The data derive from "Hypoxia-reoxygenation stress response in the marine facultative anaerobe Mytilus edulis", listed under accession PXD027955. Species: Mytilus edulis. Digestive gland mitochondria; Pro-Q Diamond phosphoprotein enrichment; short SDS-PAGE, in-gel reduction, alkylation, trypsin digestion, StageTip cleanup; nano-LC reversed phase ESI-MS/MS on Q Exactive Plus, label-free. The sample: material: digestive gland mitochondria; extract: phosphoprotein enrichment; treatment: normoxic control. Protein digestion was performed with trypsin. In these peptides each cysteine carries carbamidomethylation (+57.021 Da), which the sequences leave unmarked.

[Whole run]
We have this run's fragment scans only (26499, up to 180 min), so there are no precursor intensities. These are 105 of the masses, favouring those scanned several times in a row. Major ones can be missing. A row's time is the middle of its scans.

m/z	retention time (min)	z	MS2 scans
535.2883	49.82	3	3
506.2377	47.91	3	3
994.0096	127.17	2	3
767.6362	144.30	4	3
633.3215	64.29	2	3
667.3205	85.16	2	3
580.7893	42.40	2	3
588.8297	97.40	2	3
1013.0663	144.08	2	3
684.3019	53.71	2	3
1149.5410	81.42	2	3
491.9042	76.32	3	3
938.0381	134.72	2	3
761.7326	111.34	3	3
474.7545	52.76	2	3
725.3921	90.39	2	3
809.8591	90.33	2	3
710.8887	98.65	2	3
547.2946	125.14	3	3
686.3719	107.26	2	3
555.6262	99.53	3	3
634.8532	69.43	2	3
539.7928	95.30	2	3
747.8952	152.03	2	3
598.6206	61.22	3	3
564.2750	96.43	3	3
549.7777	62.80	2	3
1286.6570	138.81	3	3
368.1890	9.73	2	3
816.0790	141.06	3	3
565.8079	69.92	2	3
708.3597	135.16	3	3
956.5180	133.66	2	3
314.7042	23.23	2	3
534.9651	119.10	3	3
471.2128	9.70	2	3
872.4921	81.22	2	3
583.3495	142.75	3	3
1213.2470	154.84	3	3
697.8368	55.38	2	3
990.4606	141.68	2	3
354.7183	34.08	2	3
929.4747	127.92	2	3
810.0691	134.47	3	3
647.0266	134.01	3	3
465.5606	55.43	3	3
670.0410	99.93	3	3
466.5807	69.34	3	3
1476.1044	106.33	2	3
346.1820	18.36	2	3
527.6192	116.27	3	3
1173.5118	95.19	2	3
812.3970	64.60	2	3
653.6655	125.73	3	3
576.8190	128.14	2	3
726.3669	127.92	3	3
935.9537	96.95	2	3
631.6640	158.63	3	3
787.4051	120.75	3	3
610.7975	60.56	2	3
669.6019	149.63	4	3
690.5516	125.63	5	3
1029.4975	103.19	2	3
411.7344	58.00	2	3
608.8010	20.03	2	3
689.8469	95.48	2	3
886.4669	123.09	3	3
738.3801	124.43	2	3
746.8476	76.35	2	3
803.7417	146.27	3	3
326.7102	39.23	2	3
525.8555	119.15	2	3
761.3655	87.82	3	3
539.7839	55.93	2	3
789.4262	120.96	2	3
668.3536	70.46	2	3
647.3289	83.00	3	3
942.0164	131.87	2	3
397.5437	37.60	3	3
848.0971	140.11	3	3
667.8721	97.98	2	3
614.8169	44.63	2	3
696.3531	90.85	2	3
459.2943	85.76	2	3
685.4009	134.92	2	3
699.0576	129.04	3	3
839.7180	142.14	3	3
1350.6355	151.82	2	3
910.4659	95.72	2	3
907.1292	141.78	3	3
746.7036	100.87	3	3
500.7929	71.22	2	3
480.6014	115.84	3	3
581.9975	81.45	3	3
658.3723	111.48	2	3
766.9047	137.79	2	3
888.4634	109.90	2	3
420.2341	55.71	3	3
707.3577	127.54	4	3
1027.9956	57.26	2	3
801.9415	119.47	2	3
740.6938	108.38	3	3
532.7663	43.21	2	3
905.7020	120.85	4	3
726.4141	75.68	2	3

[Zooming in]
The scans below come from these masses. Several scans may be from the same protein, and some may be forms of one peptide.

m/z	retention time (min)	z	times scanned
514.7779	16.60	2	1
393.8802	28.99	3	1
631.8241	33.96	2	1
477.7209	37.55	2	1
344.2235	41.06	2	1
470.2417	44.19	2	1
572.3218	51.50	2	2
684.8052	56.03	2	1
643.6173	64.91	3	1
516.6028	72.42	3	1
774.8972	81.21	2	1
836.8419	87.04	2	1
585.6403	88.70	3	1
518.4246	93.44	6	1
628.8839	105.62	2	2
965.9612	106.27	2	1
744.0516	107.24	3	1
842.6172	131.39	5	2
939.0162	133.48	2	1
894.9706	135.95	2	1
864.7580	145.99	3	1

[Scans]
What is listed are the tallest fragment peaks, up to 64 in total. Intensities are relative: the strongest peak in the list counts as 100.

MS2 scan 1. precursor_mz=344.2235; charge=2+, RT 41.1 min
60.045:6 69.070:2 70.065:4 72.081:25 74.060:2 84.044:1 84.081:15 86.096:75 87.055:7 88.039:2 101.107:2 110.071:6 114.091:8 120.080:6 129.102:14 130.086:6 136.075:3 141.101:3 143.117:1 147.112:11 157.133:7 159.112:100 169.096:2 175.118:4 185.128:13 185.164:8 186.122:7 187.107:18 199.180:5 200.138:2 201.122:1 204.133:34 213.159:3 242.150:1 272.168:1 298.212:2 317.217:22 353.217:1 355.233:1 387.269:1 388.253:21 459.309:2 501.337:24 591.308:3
Interpretation: SVIALGK
Posterior probability: 99%
Protein: Enoyl-CoA hydratase domain-containing protein 3, mitochondrial (MEDL_43579, A0A8S3TPF0)
Explained peaks: y1 at 147.112 | y2 at 204.133 | y3 at 317.217 | y4 at 388.253 | y5 at 501.337 | b2 at 187.107 | y1-H2O at 129.102 | y1-NH3 at 130.086 | y2-H2O at 186.122 | b2-H2O at 169.096 | b4-H2O at 353.217 | a1 at 60.045 | a2 at 159.112 | internal IA-CO at 157.133 | internal IA at 185.128 | internal VI-CO at 185.164 | internal VI at 213.159 | internal ALG at 242.150 | internal IAL at 298.212 | internal IALG at 355.233 | imm. V at 72.081 | imm. K-NH3 at 84.081 | imm. L/I at 86.096 | imm. K at 101.107

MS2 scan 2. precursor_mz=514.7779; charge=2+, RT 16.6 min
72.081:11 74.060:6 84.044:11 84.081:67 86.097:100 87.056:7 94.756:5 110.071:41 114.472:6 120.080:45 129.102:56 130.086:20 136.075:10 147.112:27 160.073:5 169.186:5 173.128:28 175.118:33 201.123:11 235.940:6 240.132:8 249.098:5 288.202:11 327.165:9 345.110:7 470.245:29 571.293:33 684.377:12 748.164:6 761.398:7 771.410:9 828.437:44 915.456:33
Interpretation: LSGSLTGTHR
Posterior probability: 99%
Protein: Uncharacterized protein (MEDL_7970, A0A8S3QB33)
Explained peaks: y1 at 175.118 | y4 at 470.245 | y5 at 571.293 | y6 at 684.377 | y7 at 771.410 | y8 at 828.437 | y9 at 915.456 | b2 at 201.123 | b3-H2O at 240.132 | b4-H2O at 327.165 | a2 at 173.128 | imm. T at 74.060 | imm. L/I at 86.097 | imm. H at 110.071

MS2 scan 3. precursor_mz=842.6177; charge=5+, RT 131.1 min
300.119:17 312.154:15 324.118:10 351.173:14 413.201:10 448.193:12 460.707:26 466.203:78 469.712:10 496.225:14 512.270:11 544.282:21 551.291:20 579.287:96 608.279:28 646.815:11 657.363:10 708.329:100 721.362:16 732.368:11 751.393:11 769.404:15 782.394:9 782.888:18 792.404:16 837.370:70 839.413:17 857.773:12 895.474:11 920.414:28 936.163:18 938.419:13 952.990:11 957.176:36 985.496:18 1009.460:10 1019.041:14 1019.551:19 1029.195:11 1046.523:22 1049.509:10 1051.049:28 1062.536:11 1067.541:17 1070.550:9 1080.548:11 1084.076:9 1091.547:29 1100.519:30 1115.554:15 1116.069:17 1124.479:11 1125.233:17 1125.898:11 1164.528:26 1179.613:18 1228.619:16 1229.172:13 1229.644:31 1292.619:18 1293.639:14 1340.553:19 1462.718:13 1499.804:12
Interpretation: HGGVDIEETADTDPDSIVKEPVDILTGIKDEQALSM[+15.9949]AQR
Posterior probability: 99%
Protein: Succinate--CoA ligase [GDP-forming] subunit beta, mitochondrial (MEDL_56265, A0A8S3UPA7)
Explained peaks: y5 at 608.279 | y6 at 721.362 | y7 at 792.404 | y9 at 1049.509 | y10 at 1164.528 | y11 at 1292.619 | y11++ at 646.815 | y13 at 1462.718 | y14++ at 782.394 | y16++ at 895.474 | y17++ at 952.990 | y19++ at 1051.049 | y20++ at 1115.554 | y21++ at 1179.613 | y26+++ at 957.176 | y28+++ at 1029.195 | y29+++ at 1067.541 | b4 at 351.173 | b5 at 466.203 | b6 at 579.287 | b7 at 708.329 | b8 at 837.370 | b9 at 938.419 | b9++ at 469.712 | b10 at 1009.460 | b11 at 1124.479 | b13 at 1340.553 | y5-CH4SO at 544.282 | y6-CH4SO at 657.363 | y9-CH4SO at 985.496 | y11-CH4SO at 1228.619 | b5-H2O at 448.193 | b9-H2O at 920.414 | b9-H2O++ at 460.707 | b10-H2O++ at 496.225 | a6 at 551.291 | internal PDS at 300.119 | internal PVD at 312.154 | internal PDSI at 413.201 | internal PDSIV at 512.270

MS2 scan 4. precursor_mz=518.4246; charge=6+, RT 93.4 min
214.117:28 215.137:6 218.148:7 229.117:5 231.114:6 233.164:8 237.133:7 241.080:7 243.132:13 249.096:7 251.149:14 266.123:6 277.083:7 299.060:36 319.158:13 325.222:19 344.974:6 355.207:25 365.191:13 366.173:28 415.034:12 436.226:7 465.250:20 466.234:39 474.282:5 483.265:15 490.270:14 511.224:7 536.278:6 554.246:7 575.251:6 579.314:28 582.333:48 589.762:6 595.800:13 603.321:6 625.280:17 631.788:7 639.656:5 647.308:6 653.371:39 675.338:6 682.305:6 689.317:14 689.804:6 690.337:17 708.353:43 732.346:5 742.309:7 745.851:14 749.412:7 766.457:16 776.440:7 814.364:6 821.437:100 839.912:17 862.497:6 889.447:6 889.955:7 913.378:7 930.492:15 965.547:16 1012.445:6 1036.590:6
Interpretation: KIM[+15.9949]EESDIDIHVADGFDHAAQLAVQHAK with an M+1 precursor
Posterior probability: 90%
Protein: Succinate--CoA ligase [GDP-forming] subunit beta, mitochondrial (MEDL_56265, A0A8S3UPA7)
Explained peaks: y2 at 218.148 | y3 at 355.207 | y4 at 483.265 | y5 at 582.333 | y6 at 653.371 | y7 at 766.457 | y9 at 965.547 | y10 at 1036.590 | y16++ at 839.912 | y17++ at 889.447 | b5 at 647.308 | y4-NH3 at 466.234 | b3-CH4SO at 325.222 | internal VQH at 365.191 | internal DIH at 366.173 | internal AVQH at 436.226 | y17++ isotope at 889.955

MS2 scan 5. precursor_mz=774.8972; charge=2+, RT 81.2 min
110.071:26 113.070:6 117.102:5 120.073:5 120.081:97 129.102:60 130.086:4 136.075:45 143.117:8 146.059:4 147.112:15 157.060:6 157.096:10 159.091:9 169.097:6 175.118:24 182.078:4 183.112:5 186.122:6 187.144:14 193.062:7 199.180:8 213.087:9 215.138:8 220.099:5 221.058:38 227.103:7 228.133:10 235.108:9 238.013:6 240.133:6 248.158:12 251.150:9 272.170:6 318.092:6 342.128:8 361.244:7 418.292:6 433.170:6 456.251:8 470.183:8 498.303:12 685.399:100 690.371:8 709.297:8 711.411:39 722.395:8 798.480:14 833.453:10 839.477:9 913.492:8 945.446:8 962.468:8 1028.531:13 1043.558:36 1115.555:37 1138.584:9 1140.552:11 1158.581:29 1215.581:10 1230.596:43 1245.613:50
Interpretation: GVFSN[+0.9840]GFQGGVHLTK
Posterior probability: 90%
Protein: Succinate--CoA ligase [GDP-forming] subunit beta, mitochondrial (MEDL_56265, A0A8S3UPA7)
Explained peaks: y1 at 147.112 | y2 at 248.158 | y3 at 361.244 | y4 at 498.303 | y7 at 711.411 | y8 at 839.477 | y10 at 1043.558 | y11 at 1158.581 | y12 at 1245.613 | b2 at 157.096 | y1-NH3 at 130.086 | a2 at 129.102 | internal LT-CO at 187.144 | internal LT at 215.138 | internal FS at 235.108 | internal HL at 251.150 | imm. H at 110.071 | imm. F at 120.081

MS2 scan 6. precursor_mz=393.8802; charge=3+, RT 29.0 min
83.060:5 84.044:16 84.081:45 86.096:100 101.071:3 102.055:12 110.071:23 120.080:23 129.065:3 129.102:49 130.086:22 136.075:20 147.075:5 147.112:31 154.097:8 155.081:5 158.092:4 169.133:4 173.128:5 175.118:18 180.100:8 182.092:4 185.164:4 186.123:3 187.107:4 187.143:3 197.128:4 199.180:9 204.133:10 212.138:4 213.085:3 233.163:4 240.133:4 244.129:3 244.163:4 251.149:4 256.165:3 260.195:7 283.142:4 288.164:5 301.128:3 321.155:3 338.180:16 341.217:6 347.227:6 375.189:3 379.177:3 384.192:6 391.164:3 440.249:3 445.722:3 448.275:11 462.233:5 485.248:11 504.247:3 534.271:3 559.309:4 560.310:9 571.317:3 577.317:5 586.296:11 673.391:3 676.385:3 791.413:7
Interpretation: LM[+15.9949]KDVETSLK
Posterior probability: 99%
Protein: fatty acid amide hydrolase (MEDL_8527, A0A8S3QFF5)
Explained peaks: y1 at 147.112 | y2 at 260.195 | y3 at 347.227 | y4 at 448.275 | y5 at 577.317 | y6 at 676.385 | y7 at 791.413 | b4 at 504.247 | y1-H2O at 129.102 | y1-NH3 at 130.086 | y5-H2O at 559.309 | b2-CH4SO at 197.128 | b4-CH4SO at 440.249 | internal M[+15.9949]KD at 391.164 | imm. E-H2O at 84.044 | imm. K-NH3 at 84.081 | imm. L/I at 86.096 | imm. E at 102.055

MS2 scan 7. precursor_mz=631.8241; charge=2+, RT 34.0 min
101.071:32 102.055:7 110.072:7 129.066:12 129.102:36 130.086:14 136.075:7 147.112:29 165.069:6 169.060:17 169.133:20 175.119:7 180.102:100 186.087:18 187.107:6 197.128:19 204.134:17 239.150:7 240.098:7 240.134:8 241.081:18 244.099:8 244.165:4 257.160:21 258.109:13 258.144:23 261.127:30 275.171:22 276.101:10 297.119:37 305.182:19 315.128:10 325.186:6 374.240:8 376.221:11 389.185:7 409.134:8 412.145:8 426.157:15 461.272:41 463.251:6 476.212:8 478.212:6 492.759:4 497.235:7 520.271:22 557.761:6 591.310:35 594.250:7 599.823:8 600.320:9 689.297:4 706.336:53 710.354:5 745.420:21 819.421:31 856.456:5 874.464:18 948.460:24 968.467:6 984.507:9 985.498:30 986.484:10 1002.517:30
Interpretation: LM[+15.9949]QENGISVQK
Posterior probability: 99%
Protein: Succinate--CoA ligase [GDP-forming] subunit beta, mitochondrial (MEDL_56265, A0A8S3UPA7)
Explained peaks: y1 at 147.112 | y2 at 275.171 | y3 at 374.240 | y4 at 461.272 | y7 at 745.420 | y8 at 874.464 | y9 at 1002.517 | b2 at 261.127 | b3 at 389.185 | b6 at 689.297 | y1-H2O at 129.102 | y1-NH3 at 130.086 | y2-H2O at 257.160 | y2-NH3 at 258.144 | y8-H2O at 856.456 | y9-H2O at 984.507 | y9-NH3 at 985.498 | y9-H2O++ at 492.759 | b2-CH4SO at 197.128 | b3-CH4SO at 325.186 | p-CH4SO++ at 599.823 | imm. Q at 101.071 | imm. E at 102.055 | p-CH4SO++ isotope at 600.320
Likely also present: EGQELDAGSATGK, charge 2, m/z 631.79; its peaks: y2 at 204.134 | y3 at 305.182 | b3 at 315.128 | y4 at 376.221 | y5 at 463.251 | y6 at 520.271 | y7 at 591.310 | y8 at 706.336 | y9 at 819.421 | y10 at 948.460

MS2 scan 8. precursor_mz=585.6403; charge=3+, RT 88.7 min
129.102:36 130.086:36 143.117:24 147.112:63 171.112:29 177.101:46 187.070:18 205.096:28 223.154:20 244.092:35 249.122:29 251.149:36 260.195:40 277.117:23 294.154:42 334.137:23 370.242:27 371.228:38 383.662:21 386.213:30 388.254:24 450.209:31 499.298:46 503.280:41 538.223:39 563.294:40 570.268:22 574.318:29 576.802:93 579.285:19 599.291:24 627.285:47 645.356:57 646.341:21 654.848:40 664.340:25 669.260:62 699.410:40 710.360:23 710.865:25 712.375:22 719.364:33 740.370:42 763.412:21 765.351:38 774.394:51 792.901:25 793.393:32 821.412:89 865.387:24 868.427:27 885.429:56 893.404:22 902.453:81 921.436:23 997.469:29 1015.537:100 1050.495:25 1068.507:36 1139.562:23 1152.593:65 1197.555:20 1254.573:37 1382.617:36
Interpretation: LGFEGVHLQEAADQIK
Posterior probability: 99%
Protein: Succinate--CoA ligase [GDP-forming] subunit beta, mitochondrial (MEDL_56265, A0A8S3UPA7)
Explained peaks: y1 at 147.112 | y2 at 260.195 | y3 at 388.254 | y4 at 503.280 | y5 at 574.318 | y6 at 645.356 | y7 at 774.394 | y8 at 902.453 | y9 at 1015.537 | y10 at 1152.593 | y10++ at 576.802 | y12++ at 654.848 | y13++ at 719.364 | y14++ at 792.901 | y15++ at 821.412 | b2 at 171.112 | b7 at 740.370 | y1-H2O at 129.102 | y1-NH3 at 130.086 | y3-H2O at 370.242 | y3-NH3 at 371.228 | y8-NH3 at 885.429 | y13-H2O++ at 710.360 | a2 at 143.117 | a7 at 712.375 | internal GF-CO at 177.101 | internal EG at 187.070 | internal GF at 205.096 | internal HL-CO at 223.154 | internal DQ at 244.092 | internal FE-CO at 249.122 | internal HL at 251.149 | internal FE at 277.117 | internal GVH at 294.154 | internal GFE at 334.137 | y13-H2O++ isotope at 710.865

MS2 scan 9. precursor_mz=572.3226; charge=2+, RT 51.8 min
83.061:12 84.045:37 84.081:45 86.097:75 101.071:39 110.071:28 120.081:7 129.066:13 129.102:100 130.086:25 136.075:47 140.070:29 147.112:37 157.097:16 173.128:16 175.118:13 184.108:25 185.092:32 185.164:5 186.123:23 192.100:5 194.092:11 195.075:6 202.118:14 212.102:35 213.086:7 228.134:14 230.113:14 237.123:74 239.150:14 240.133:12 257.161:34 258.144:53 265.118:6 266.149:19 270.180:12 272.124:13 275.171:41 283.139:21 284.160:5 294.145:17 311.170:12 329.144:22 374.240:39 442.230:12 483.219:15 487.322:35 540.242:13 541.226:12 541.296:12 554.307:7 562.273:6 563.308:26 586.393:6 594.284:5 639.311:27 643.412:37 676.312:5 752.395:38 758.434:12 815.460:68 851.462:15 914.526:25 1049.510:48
Interpretation: QTVGDGVLVQK
Posterior probability: 99%
Protein: Succinate--CoA ligase [GDP-forming] subunit beta, mitochondrial (MEDL_56265, A0A8S3UPA7)
Explained peaks: y1 at 147.112 | y2 at 275.171 | y3 at 374.240 | y4 at 487.322 | y5 at 586.393 | y6 at 643.412 | y7 at 758.434 | y8 at 815.460 | y9 at 914.526 | b2 at 230.113 | y1-H2O at 129.102 | y1-NH3 at 130.086 | y2-H2O at 257.161 | y2-NH3 at 258.144 | b2-H2O at 212.102 | b2-NH3 at 213.086 | b3-H2O at 311.170 | b5-H2O at 483.219 | b6-H2O at 540.242 | b6-NH3 at 541.226 | b7-H2O at 639.311 | b8-H2O at 752.395 | b9-H2O at 851.462 | a1 at 101.071 | a2 at 202.118 | internal VG at 157.097 | internal VQ at 228.134 | internal GVL at 270.180 | internal VGD at 272.124 | internal VGDG at 329.144 | imm. Q-NH3 at 84.045 | imm. K-NH3 at 84.081 | imm. L/I at 86.097

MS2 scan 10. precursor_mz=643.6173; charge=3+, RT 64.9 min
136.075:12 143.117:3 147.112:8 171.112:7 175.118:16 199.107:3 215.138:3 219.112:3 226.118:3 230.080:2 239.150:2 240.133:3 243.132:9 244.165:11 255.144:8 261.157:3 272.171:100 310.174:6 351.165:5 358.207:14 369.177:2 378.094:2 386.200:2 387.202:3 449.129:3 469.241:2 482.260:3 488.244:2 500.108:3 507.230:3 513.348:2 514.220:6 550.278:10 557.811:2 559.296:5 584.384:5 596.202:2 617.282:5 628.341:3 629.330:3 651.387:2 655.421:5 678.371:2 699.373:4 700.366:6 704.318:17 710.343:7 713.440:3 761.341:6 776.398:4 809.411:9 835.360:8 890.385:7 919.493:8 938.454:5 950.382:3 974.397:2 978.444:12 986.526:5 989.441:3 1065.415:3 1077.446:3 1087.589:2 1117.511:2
Interpretation: QKEIFAM[+15.9949]DDMSETDPR
Posterior probability: 99%
Protein: Succinate--CoA ligase [GDP-forming] subunit beta, mitochondrial (MEDL_56265, A0A8S3UPA7)
Explained peaks: y1 at 175.118 | y2 at 272.171 | y3 at 387.202 | y4 at 488.244 | y5 at 617.282 | y6 at 704.318 | y7 at 835.360 | y8 at 950.382 | y9 at 1065.415 | b3 at 386.200 | y2-NH3 at 255.144 | b2-H2O at 239.150 | b2-NH3 at 240.133 | b3-NH3 at 369.177 | b4-NH3 at 482.260 | b5-H2O at 628.341 | b5-NH3 at 629.330 | b6-H2O at 699.373 | b6-NH3 at 700.366 | b9-NH3 at 1077.446 | a3 at 358.207 | internal EI-CO at 215.138 | internal FA at 219.112 | internal EI at 243.132 | internal IF at 261.157 | internal M[+15.9949]DD at 378.094 | internal AM[+15.9949]DD at 449.129

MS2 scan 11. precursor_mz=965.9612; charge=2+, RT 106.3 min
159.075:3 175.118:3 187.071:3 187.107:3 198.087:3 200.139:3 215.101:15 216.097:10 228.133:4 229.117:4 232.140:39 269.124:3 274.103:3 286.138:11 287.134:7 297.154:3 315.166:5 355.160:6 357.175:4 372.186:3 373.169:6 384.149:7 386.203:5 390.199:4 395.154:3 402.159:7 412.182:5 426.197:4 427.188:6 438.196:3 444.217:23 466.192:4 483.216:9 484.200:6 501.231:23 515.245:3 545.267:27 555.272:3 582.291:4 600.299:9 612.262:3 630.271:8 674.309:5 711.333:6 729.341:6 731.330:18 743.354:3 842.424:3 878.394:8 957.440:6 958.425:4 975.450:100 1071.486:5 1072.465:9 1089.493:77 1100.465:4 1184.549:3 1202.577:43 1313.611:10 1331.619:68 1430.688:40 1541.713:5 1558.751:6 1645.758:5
Interpretation: VDASQVEINPFGETPDGR
Posterior probability: 99%
Protein: Succinate--CoA ligase [GDP-forming] subunit beta, mitochondrial (MEDL_56265, A0A8S3UPA7)
Explained peaks: y1 at 175.118 | y2 at 232.140 | y4 at 444.217 | y5 at 545.267 | y6 at 674.309 | y7 at 731.330 | y8 at 878.394 | y9 at 975.450 | y10 at 1089.493 | y11 at 1202.577 | y12 at 1331.619 | y13 at 1430.688 | y14 at 1558.751 | b2 at 215.101 | b3 at 286.138 | b4 at 373.169 | b5 at 501.231 | b6 at 600.299 | b7 at 729.341 | b8 at 842.424 | y4-NH3 at 427.188 | y9-NH3 at 958.425 | y10-H2O at 1071.486 | y10-NH3 at 1072.465 | y12-H2O at 1313.611 | y14-NH3 at 1541.713 | b4-H2O at 355.160 | b5-H2O at 483.216 | b5-NH3 at 484.200 | b6-H2O at 582.291 | b7-H2O at 711.333 | a2 at 187.107 | p-NH3++ at 957.440 | internal AS at 159.075 | internal DA at 187.071 | internal SQ-H2O at 198.087 | internal QV-CO at 200.139 | internal SQ at 216.097 | internal QV at 228.133 | internal VE at 229.117 | internal ASQ-H2O at 269.124 | internal DAS at 274.103 | internal ASQ at 287.134 | internal SQV-H2O at 297.154 | internal SQV at 315.166 | internal QVE at 357.175 | internal ASQV at 386.203 | internal DASQ at 402.159

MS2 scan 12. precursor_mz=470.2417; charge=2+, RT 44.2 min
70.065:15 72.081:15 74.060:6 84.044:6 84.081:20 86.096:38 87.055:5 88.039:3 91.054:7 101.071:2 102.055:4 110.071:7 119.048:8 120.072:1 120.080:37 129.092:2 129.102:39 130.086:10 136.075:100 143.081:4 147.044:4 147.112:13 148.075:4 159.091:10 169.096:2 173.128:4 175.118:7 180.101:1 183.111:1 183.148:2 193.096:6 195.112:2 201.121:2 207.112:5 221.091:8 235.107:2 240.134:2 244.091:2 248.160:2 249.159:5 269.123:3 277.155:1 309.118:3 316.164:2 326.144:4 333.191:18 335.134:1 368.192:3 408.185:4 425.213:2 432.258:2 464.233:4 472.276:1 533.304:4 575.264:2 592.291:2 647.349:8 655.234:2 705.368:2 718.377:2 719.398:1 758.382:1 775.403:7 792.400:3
Interpretation: FSLQSETK
Posterior probability: 95%
Protein: DEX1 C-terminal domain-containing protein (MEDL_9007, A0A8S3QCX2)
Explained peaks: y1 at 147.112 | y2 at 248.160 | y4 at 464.233 | y5 at 592.291 | y6 at 705.368 | y7 at 792.400 | b2 at 235.107 | y1-H2O at 129.102 | y1-NH3 at 130.086 | y5-NH3 at 575.264 | a2 at 207.112 | imm. T at 74.060 | imm. E-H2O at 84.044 | imm. K-NH3 at 84.081 | imm. L/I at 86.096 | imm. Q at 101.071 | imm. E at 102.055 | imm. F at 120.080
Likely also present: YGNATVWK, charge 2, m/z 469.74; its peaks: b2 at 221.091 | y2 at 333.191 | b3 at 335.134 | y3 at 432.258 | y4 at 533.304 | y7 at 775.403

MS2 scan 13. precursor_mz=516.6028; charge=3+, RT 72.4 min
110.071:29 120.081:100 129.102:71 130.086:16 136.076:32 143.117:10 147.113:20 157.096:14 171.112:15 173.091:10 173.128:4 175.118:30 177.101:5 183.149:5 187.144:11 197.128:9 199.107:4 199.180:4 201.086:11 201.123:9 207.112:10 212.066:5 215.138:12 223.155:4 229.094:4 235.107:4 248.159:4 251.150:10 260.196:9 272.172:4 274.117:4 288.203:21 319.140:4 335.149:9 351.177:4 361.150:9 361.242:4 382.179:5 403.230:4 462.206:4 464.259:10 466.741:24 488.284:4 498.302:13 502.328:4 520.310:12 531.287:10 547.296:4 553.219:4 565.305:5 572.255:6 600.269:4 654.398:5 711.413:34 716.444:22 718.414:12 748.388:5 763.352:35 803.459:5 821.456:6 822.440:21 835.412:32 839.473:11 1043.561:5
Relative to scan 5, this peptide measures about 0.99 Da lighter. The peaks in common include that scan's b2, y1, y2, y3, y4, y7, y8 and y10.
Interpretation: GVFSNGFQGGVHLTK
Posterior probability: 99%
Protein: Succinate--CoA ligase [GDP-forming] subunit beta, mitochondrial (MEDL_56265, A0A8S3UPA7)
Explained peaks: y1 at 147.113 | y2 at 248.159 | y3 at 361.242 | y4 at 498.302 | y6 at 654.398 | y7 at 711.413 | y8 at 839.473 | y10 at 1043.561 | b2 at 157.096 | y1-NH3 at 130.086 | y8-H2O at 821.456 | y8-NH3 at 822.440 | a2 at 129.102 | internal LT-CO at 187.144 | internal LT-H2O at 197.128 | internal FS-CO at 207.112 | internal LT at 215.138 | internal HL-CO at 223.155 | internal FS at 235.107 | internal HL at 251.150 | internal NGF at 319.140 | internal GGVH at 351.177 | imm. H at 110.071 | imm. F at 120.081

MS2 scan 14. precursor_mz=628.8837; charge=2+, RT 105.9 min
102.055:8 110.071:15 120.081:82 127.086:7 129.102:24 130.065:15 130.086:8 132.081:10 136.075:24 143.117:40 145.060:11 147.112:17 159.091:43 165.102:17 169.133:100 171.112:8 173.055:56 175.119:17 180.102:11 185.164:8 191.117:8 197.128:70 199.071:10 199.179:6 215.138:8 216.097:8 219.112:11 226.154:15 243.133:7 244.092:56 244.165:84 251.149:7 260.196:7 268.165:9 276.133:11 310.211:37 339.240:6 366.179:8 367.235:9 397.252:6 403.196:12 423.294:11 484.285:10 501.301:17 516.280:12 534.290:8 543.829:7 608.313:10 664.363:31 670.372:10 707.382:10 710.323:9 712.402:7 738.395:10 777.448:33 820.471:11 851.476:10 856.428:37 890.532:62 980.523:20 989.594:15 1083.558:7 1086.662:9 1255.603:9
Interpretation: GLPVLLYGSIPK
Posterior probability: 99%
Protein: Citrate transport protein (MEDL_48288, A0A8S3TWG4)
Explained peaks: y1 at 147.112 | y2 at 244.165 | y5 at 501.301 | y6 at 664.363 | y7 at 777.448 | y8 at 890.532 | y9 at 989.594 | y10++ at 543.829 | b2 at 171.112 | b3 at 268.165 | b4 at 367.235 | y1-H2O at 129.102 | y1-NH3 at 130.086 | y2-H2O at 226.154 | y3-H2O at 339.240 | a2 at 143.117 | internal LPV at 310.211 | internal LPVL at 423.294 | imm. Y at 136.075

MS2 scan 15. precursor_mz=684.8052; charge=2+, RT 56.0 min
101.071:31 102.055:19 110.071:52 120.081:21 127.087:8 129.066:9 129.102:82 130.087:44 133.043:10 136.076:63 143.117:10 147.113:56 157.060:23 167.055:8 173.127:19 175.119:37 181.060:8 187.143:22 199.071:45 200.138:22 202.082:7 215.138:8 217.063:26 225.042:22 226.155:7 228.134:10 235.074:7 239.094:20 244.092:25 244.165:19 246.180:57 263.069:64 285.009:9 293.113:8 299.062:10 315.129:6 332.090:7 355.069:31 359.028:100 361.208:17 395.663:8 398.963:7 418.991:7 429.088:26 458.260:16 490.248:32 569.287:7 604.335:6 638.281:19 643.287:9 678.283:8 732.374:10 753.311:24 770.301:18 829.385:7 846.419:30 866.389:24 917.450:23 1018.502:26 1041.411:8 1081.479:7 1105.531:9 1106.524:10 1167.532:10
Interpretation: unassigned

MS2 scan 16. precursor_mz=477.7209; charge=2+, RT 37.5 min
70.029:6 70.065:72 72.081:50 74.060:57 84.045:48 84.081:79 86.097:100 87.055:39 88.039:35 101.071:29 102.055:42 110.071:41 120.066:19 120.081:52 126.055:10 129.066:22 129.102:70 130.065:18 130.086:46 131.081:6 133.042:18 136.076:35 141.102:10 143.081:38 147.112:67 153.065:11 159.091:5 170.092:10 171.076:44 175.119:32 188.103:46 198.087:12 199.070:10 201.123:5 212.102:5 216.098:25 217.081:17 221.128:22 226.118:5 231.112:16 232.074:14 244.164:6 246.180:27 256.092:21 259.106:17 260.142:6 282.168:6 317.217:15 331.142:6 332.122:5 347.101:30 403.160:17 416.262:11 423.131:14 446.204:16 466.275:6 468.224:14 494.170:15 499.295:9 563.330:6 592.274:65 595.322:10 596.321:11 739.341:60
Interpretation: NTFDCAVK
Posterior probability: 99%
Protein: Citrate transport protein (MEDL_48288, A0A8S3TWG4)
Explained peaks: y1 at 147.112 | y2 at 246.180 | y3 at 317.217 | y5 at 592.274 | y6 at 739.341 | b2 at 216.098 | y1-H2O at 129.102 | y1-NH3 at 130.086 | b2-H2O at 198.087 | b2-NH3 at 199.070 | a1 at 87.055 | a2 at 188.103 | internal CAV at 331.142 | internal DCA at 347.101 | internal FDC at 423.131 | internal FDCA at 494.170 | imm. V at 72.081 | imm. T at 74.060 | imm. K-NH3 at 84.081 | imm. D at 88.039 | imm. F at 120.081 | imm. C(cam) at 133.042

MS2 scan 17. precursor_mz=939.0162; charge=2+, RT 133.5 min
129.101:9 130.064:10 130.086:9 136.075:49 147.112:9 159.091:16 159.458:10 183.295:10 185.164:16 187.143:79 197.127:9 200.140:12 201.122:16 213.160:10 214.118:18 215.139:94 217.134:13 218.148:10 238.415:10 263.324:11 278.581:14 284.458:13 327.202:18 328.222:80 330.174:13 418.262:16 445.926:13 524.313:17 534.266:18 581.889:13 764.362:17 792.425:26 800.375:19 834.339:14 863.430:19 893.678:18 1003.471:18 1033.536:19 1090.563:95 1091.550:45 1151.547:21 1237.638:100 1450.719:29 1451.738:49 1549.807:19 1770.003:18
Interpretation: TILVNVFGGIVDCATVAK
Posterior probability: 99%
Protein: Succinate--CoA ligase [GDP-forming] subunit beta, mitochondrial (MEDL_56265, A0A8S3UPA7)
Explained peaks: y1 at 147.112 | y2 at 218.148 | y4 at 418.262 | y7 at 764.362 | y8 at 863.430 | y10 at 1033.536 | y11 at 1090.563 | y12 at 1237.638 | y14 at 1450.719 | y15 at 1549.807 | b2 at 215.139 | b3 at 328.222 | y1-H2O at 129.101 | y1-NH3 at 130.086 | y2-H2O at 200.140 | y2-NH3 at 201.122 | b2-H2O at 197.127 | b5-NH3 at 524.313 | a2 at 187.143 | internal LV-CO at 185.164 | internal LV at 213.160 | internal VN at 214.118 | internal LVN at 327.202

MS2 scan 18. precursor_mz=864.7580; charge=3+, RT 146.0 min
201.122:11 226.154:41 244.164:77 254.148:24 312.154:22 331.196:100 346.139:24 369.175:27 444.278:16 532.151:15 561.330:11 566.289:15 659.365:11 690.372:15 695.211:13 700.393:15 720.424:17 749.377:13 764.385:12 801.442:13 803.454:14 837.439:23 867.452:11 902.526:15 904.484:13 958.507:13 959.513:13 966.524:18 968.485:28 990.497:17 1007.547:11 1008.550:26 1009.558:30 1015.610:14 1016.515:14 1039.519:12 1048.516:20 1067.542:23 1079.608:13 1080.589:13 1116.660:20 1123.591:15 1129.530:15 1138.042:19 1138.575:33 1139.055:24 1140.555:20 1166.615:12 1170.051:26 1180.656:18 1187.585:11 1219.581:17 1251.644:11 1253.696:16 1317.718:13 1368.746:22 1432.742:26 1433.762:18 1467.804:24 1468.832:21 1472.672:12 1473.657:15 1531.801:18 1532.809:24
Interpretation: GPVDEDGDYIVDHTIVM[+15.9949]YLISPK
Posterior probability: 99%
Protein: SCO1 (MEDL_19602, A0A8S3REI6)
Explained peaks: y2 at 244.164 | y3 at 331.196 | y4 at 444.278 | y6 at 720.424 | y7 at 867.452 | y8 at 966.524 | y9 at 1079.608 | y10 at 1180.656 | y11 at 1317.718 | y11++ at 659.365 | y12 at 1432.742 | y13 at 1531.801 | y15++ at 904.484 | y17++ at 990.497 | y20++ at 1170.051 | y21++ at 1219.581 | b3 at 254.148 | b4 at 369.175 | y8-CH4SO at 902.526 | y9-CH4SO at 1015.610 | y10-CH4SO at 1116.660 | y12-CH4SO at 1368.746 | y13-CH4SO at 1467.804 | y17-CH4SO++ at 958.507 | y21-CH4SO++ at 1187.585 | a3 at 226.154 | internal IS at 201.122 | internal PVD at 312.154 | y13 isotope at 1532.809

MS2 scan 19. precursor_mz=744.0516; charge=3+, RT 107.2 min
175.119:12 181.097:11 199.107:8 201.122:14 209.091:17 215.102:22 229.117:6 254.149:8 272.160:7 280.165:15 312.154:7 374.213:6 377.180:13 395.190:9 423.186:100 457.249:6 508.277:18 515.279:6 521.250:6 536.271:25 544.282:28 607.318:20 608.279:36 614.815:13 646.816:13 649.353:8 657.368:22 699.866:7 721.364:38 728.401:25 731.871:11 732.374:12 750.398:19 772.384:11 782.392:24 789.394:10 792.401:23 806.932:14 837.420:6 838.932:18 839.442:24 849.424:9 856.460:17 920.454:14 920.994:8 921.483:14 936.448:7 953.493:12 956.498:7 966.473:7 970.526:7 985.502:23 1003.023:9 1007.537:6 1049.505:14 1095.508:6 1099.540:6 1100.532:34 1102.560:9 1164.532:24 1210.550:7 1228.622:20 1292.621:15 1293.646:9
Relative to scan 3, the neutral mass is about 1978.92 Da lighter. Recurring here: that scan's y5, y6, y7, y9, y10, y11, y11++ and y14++.
Interpretation: EPVDILTGIKDEQALSM[+15.9949]AQR
Posterior probability: 99%
Protein: Succinate--CoA ligase [GDP-forming] subunit beta, mitochondrial (MEDL_56265, A0A8S3UPA7)
Explained peaks: y1 at 175.119 | y3 at 374.213 | y4 at 521.250 | y5 at 608.279 | y6 at 721.364 | y7 at 792.401 | y8 at 920.454 | y9 at 1049.505 | y10 at 1164.532 | y11 at 1292.621 | y11++ at 646.816 | y13++ at 731.871 | y14++ at 782.392 | y15++ at 838.932 | y4-CH4SO at 457.249 | y5-CH4SO at 544.282 | y6-CH4SO at 657.368 | y7-CH4SO at 728.401 | y8-CH4SO at 856.460 | y9-CH4SO at 985.502 | y10-CH4SO at 1100.532 | y11-CH4SO at 1228.622 | y11-CH4SO++ at 614.815 | y13-CH4SO++ at 699.866 | y15-CH4SO++ at 806.932 | b2-H2O at 209.091 | b4-H2O at 423.186 | b5-H2O at 536.271 | b6-H2O at 649.353 | b7-H2O at 750.398 | b12-NH3 at 1293.646 | a2 at 199.107 | internal LS at 201.122 | internal VD at 215.102 | internal DI at 229.117 | internal LTG-H2O at 254.149 | internal LTG at 272.160 | internal PVD at 312.154 | y13++ isotope at 732.374

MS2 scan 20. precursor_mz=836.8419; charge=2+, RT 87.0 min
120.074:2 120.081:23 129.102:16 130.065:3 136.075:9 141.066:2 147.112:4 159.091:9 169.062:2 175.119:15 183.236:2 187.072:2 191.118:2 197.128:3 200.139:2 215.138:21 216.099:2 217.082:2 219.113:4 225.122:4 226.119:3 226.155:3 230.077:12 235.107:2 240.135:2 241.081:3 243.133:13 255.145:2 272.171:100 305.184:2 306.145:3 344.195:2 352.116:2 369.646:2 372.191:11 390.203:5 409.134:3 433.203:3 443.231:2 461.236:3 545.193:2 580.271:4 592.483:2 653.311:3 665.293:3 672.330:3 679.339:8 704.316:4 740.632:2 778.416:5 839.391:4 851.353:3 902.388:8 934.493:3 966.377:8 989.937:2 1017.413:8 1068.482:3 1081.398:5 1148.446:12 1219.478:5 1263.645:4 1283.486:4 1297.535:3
Compared with scan 10, the neutral mass is about 256.16 Da lighter. Recurring here: that scan's y1, y2 and y6.
Interpretation: EIFAMDDM[+15.9949]SETDPR
Posterior probability: 99%
Protein: Succinate--CoA ligase [GDP-forming] subunit beta, mitochondrial (MEDL_56265, A0A8S3UPA7)
Explained peaks: y1 at 175.119 | y2 at 272.171 | y6 at 704.316 | y7 at 851.353 | y8 at 966.377 | y9 at 1081.398 | y11 at 1283.486 | b2 at 243.133 | b3 at 390.203 | b4 at 461.236 | y2-NH3 at 255.145 | y9-CH4SO at 1017.413 | y10-CH4SO at 1148.446 | y11-CH4SO at 1219.478 | b2-H2O at 225.122 | b3-H2O at 372.191 | b4-H2O at 443.231 | a2 at 215.138 | internal FA-CO at 191.118 | internal SE at 217.082 | internal FA at 219.113 | imm. F at 120.081

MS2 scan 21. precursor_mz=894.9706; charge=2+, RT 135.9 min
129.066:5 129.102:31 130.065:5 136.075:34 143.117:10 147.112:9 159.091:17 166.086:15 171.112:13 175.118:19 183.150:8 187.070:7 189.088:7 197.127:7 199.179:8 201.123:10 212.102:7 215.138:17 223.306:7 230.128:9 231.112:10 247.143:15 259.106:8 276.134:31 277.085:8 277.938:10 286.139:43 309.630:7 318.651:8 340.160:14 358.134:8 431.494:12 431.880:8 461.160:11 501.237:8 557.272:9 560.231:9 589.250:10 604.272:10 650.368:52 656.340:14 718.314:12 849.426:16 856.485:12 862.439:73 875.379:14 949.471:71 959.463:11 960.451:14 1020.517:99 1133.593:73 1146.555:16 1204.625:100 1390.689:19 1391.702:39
Interpretation: VADLWAIASPDFQISR
Posterior probability: 99%
Protein: Transmembrane protein (MEDL_47680, A0A8S3TV84)
Explained peaks: y1 at 175.118 | y5 at 650.368 | y7 at 862.439 | y8 at 949.471 | y9 at 1020.517 | y10 at 1133.593 | y11 at 1204.625 | y12 at 1390.689 | b2 at 171.112 | b3 at 286.139 | b6 at 656.340 | a2 at 143.117 | internal AD at 187.070 | internal IS at 201.123 | internal FQ at 276.134 | imm. W at 159.091

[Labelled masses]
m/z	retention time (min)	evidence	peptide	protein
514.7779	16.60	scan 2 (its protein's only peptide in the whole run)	LSGSLTGTHR	Uncharacterized protein (A0A8S3QB33) (rests on one peptide)
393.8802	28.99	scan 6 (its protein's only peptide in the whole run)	LM[+15.9949]KDVETSLK	fatty acid amide hydrolase (A0A8S3QFF5) (rests on one peptide)
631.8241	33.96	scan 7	LM[+15.9949]QENGISVQK	Succinate--CoA ligase [GDP-forming] subunit beta, mitochondrial (A0A8S3UPA7)
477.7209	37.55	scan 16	NTFDCAVK	Citrate transport protein (A0A8S3TWG4)
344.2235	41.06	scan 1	SVIALGK	Enoyl-CoA hydratase domain-containing protein 3, mitochondrial (A0A8S3TPF0)
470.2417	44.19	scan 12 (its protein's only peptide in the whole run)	FSLQSETK	DEX1 C-terminal domain-containing protein (A0A8S3QCX2) (rests on one peptide)
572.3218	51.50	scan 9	QTVGDGVLVQK	Succinate--CoA ligase [GDP-forming] subunit beta, mitochondrial (A0A8S3UPA7)
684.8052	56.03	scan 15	unknown	-
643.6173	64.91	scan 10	QKEIFAM[+15.9949]DDMSETDPR	Succinate--CoA ligase [GDP-forming] subunit beta, mitochondrial (A0A8S3UPA7)
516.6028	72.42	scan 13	GVFSNGFQGGVHLTK	Succinate--CoA ligase [GDP-forming] subunit beta, mitochondrial (A0A8S3UPA7)
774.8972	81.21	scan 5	GVFSN[+0.9840]GFQGGVHLTK	Succinate--CoA ligase [GDP-forming] subunit beta, mitochondrial (A0A8S3UPA7)
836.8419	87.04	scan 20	EIFAMDDM[+15.9949]SETDPR	Succinate--CoA ligase [GDP-forming] subunit beta, mitochondrial (A0A8S3UPA7)
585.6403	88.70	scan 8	LGFEGVHLQEAADQIK	Succinate--CoA ligase [GDP-forming] subunit beta, mitochondrial (A0A8S3UPA7)
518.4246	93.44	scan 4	KIM[+15.9949]EESDIDIHVADGFDHAAQLAVQHAK with an M+1 precursor	Succinate--CoA ligase [GDP-forming] subunit beta, mitochondrial (A0A8S3UPA7)
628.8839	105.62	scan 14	GLPVLLYGSIPK	Citrate transport protein (A0A8S3TWG4)
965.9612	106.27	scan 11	VDASQVEINPFGETPDGR	Succinate--CoA ligase [GDP-forming] subunit beta, mitochondrial (A0A8S3UPA7)
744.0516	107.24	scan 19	EPVDILTGIKDEQALSM[+15.9949]AQR	Succinate--CoA ligase [GDP-forming] subunit beta, mitochondrial (A0A8S3UPA7)
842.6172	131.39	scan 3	HGGVDIEETADTDPDSIVKEPVDILTGIKDEQALSM[+15.9949]AQR	Succinate--CoA ligase [GDP-forming] subunit beta, mitochondrial (A0A8S3UPA7)
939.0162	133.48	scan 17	TILVNVFGGIVDCATVAK	Succinate--CoA ligase [GDP-forming] subunit beta, mitochondrial (A0A8S3UPA7)
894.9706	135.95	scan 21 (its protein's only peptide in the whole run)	VADLWAIASPDFQISR	Transmembrane protein (A0A8S3TV84) (rests on one peptide)
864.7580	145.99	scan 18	GPVDEDGDYIVDHTIVM[+15.9949]YLISPK	SCO1 (A0A8S3REI6)

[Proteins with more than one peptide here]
- Scans 3, 4, 5, 7, 8, 9, 10, 11, 13, 17, 19 and 20: 11 peptides of Succinate--CoA ligase [GDP-forming] subunit beta, mitochondrial (MEDL_56265, A0A8S3UPA7). These scans cover residues 43-53, 89-103, 124-134, 167-221, 230-247, 265-280, 352-369 and 398-425 of its 441 residues.
- Scans 14 and 16: 2 peptides of Citrate transport protein (MEDL_48288, A0A8S3TWG4). These scans cover residues 61-72 and 232-239 of its 285 residues.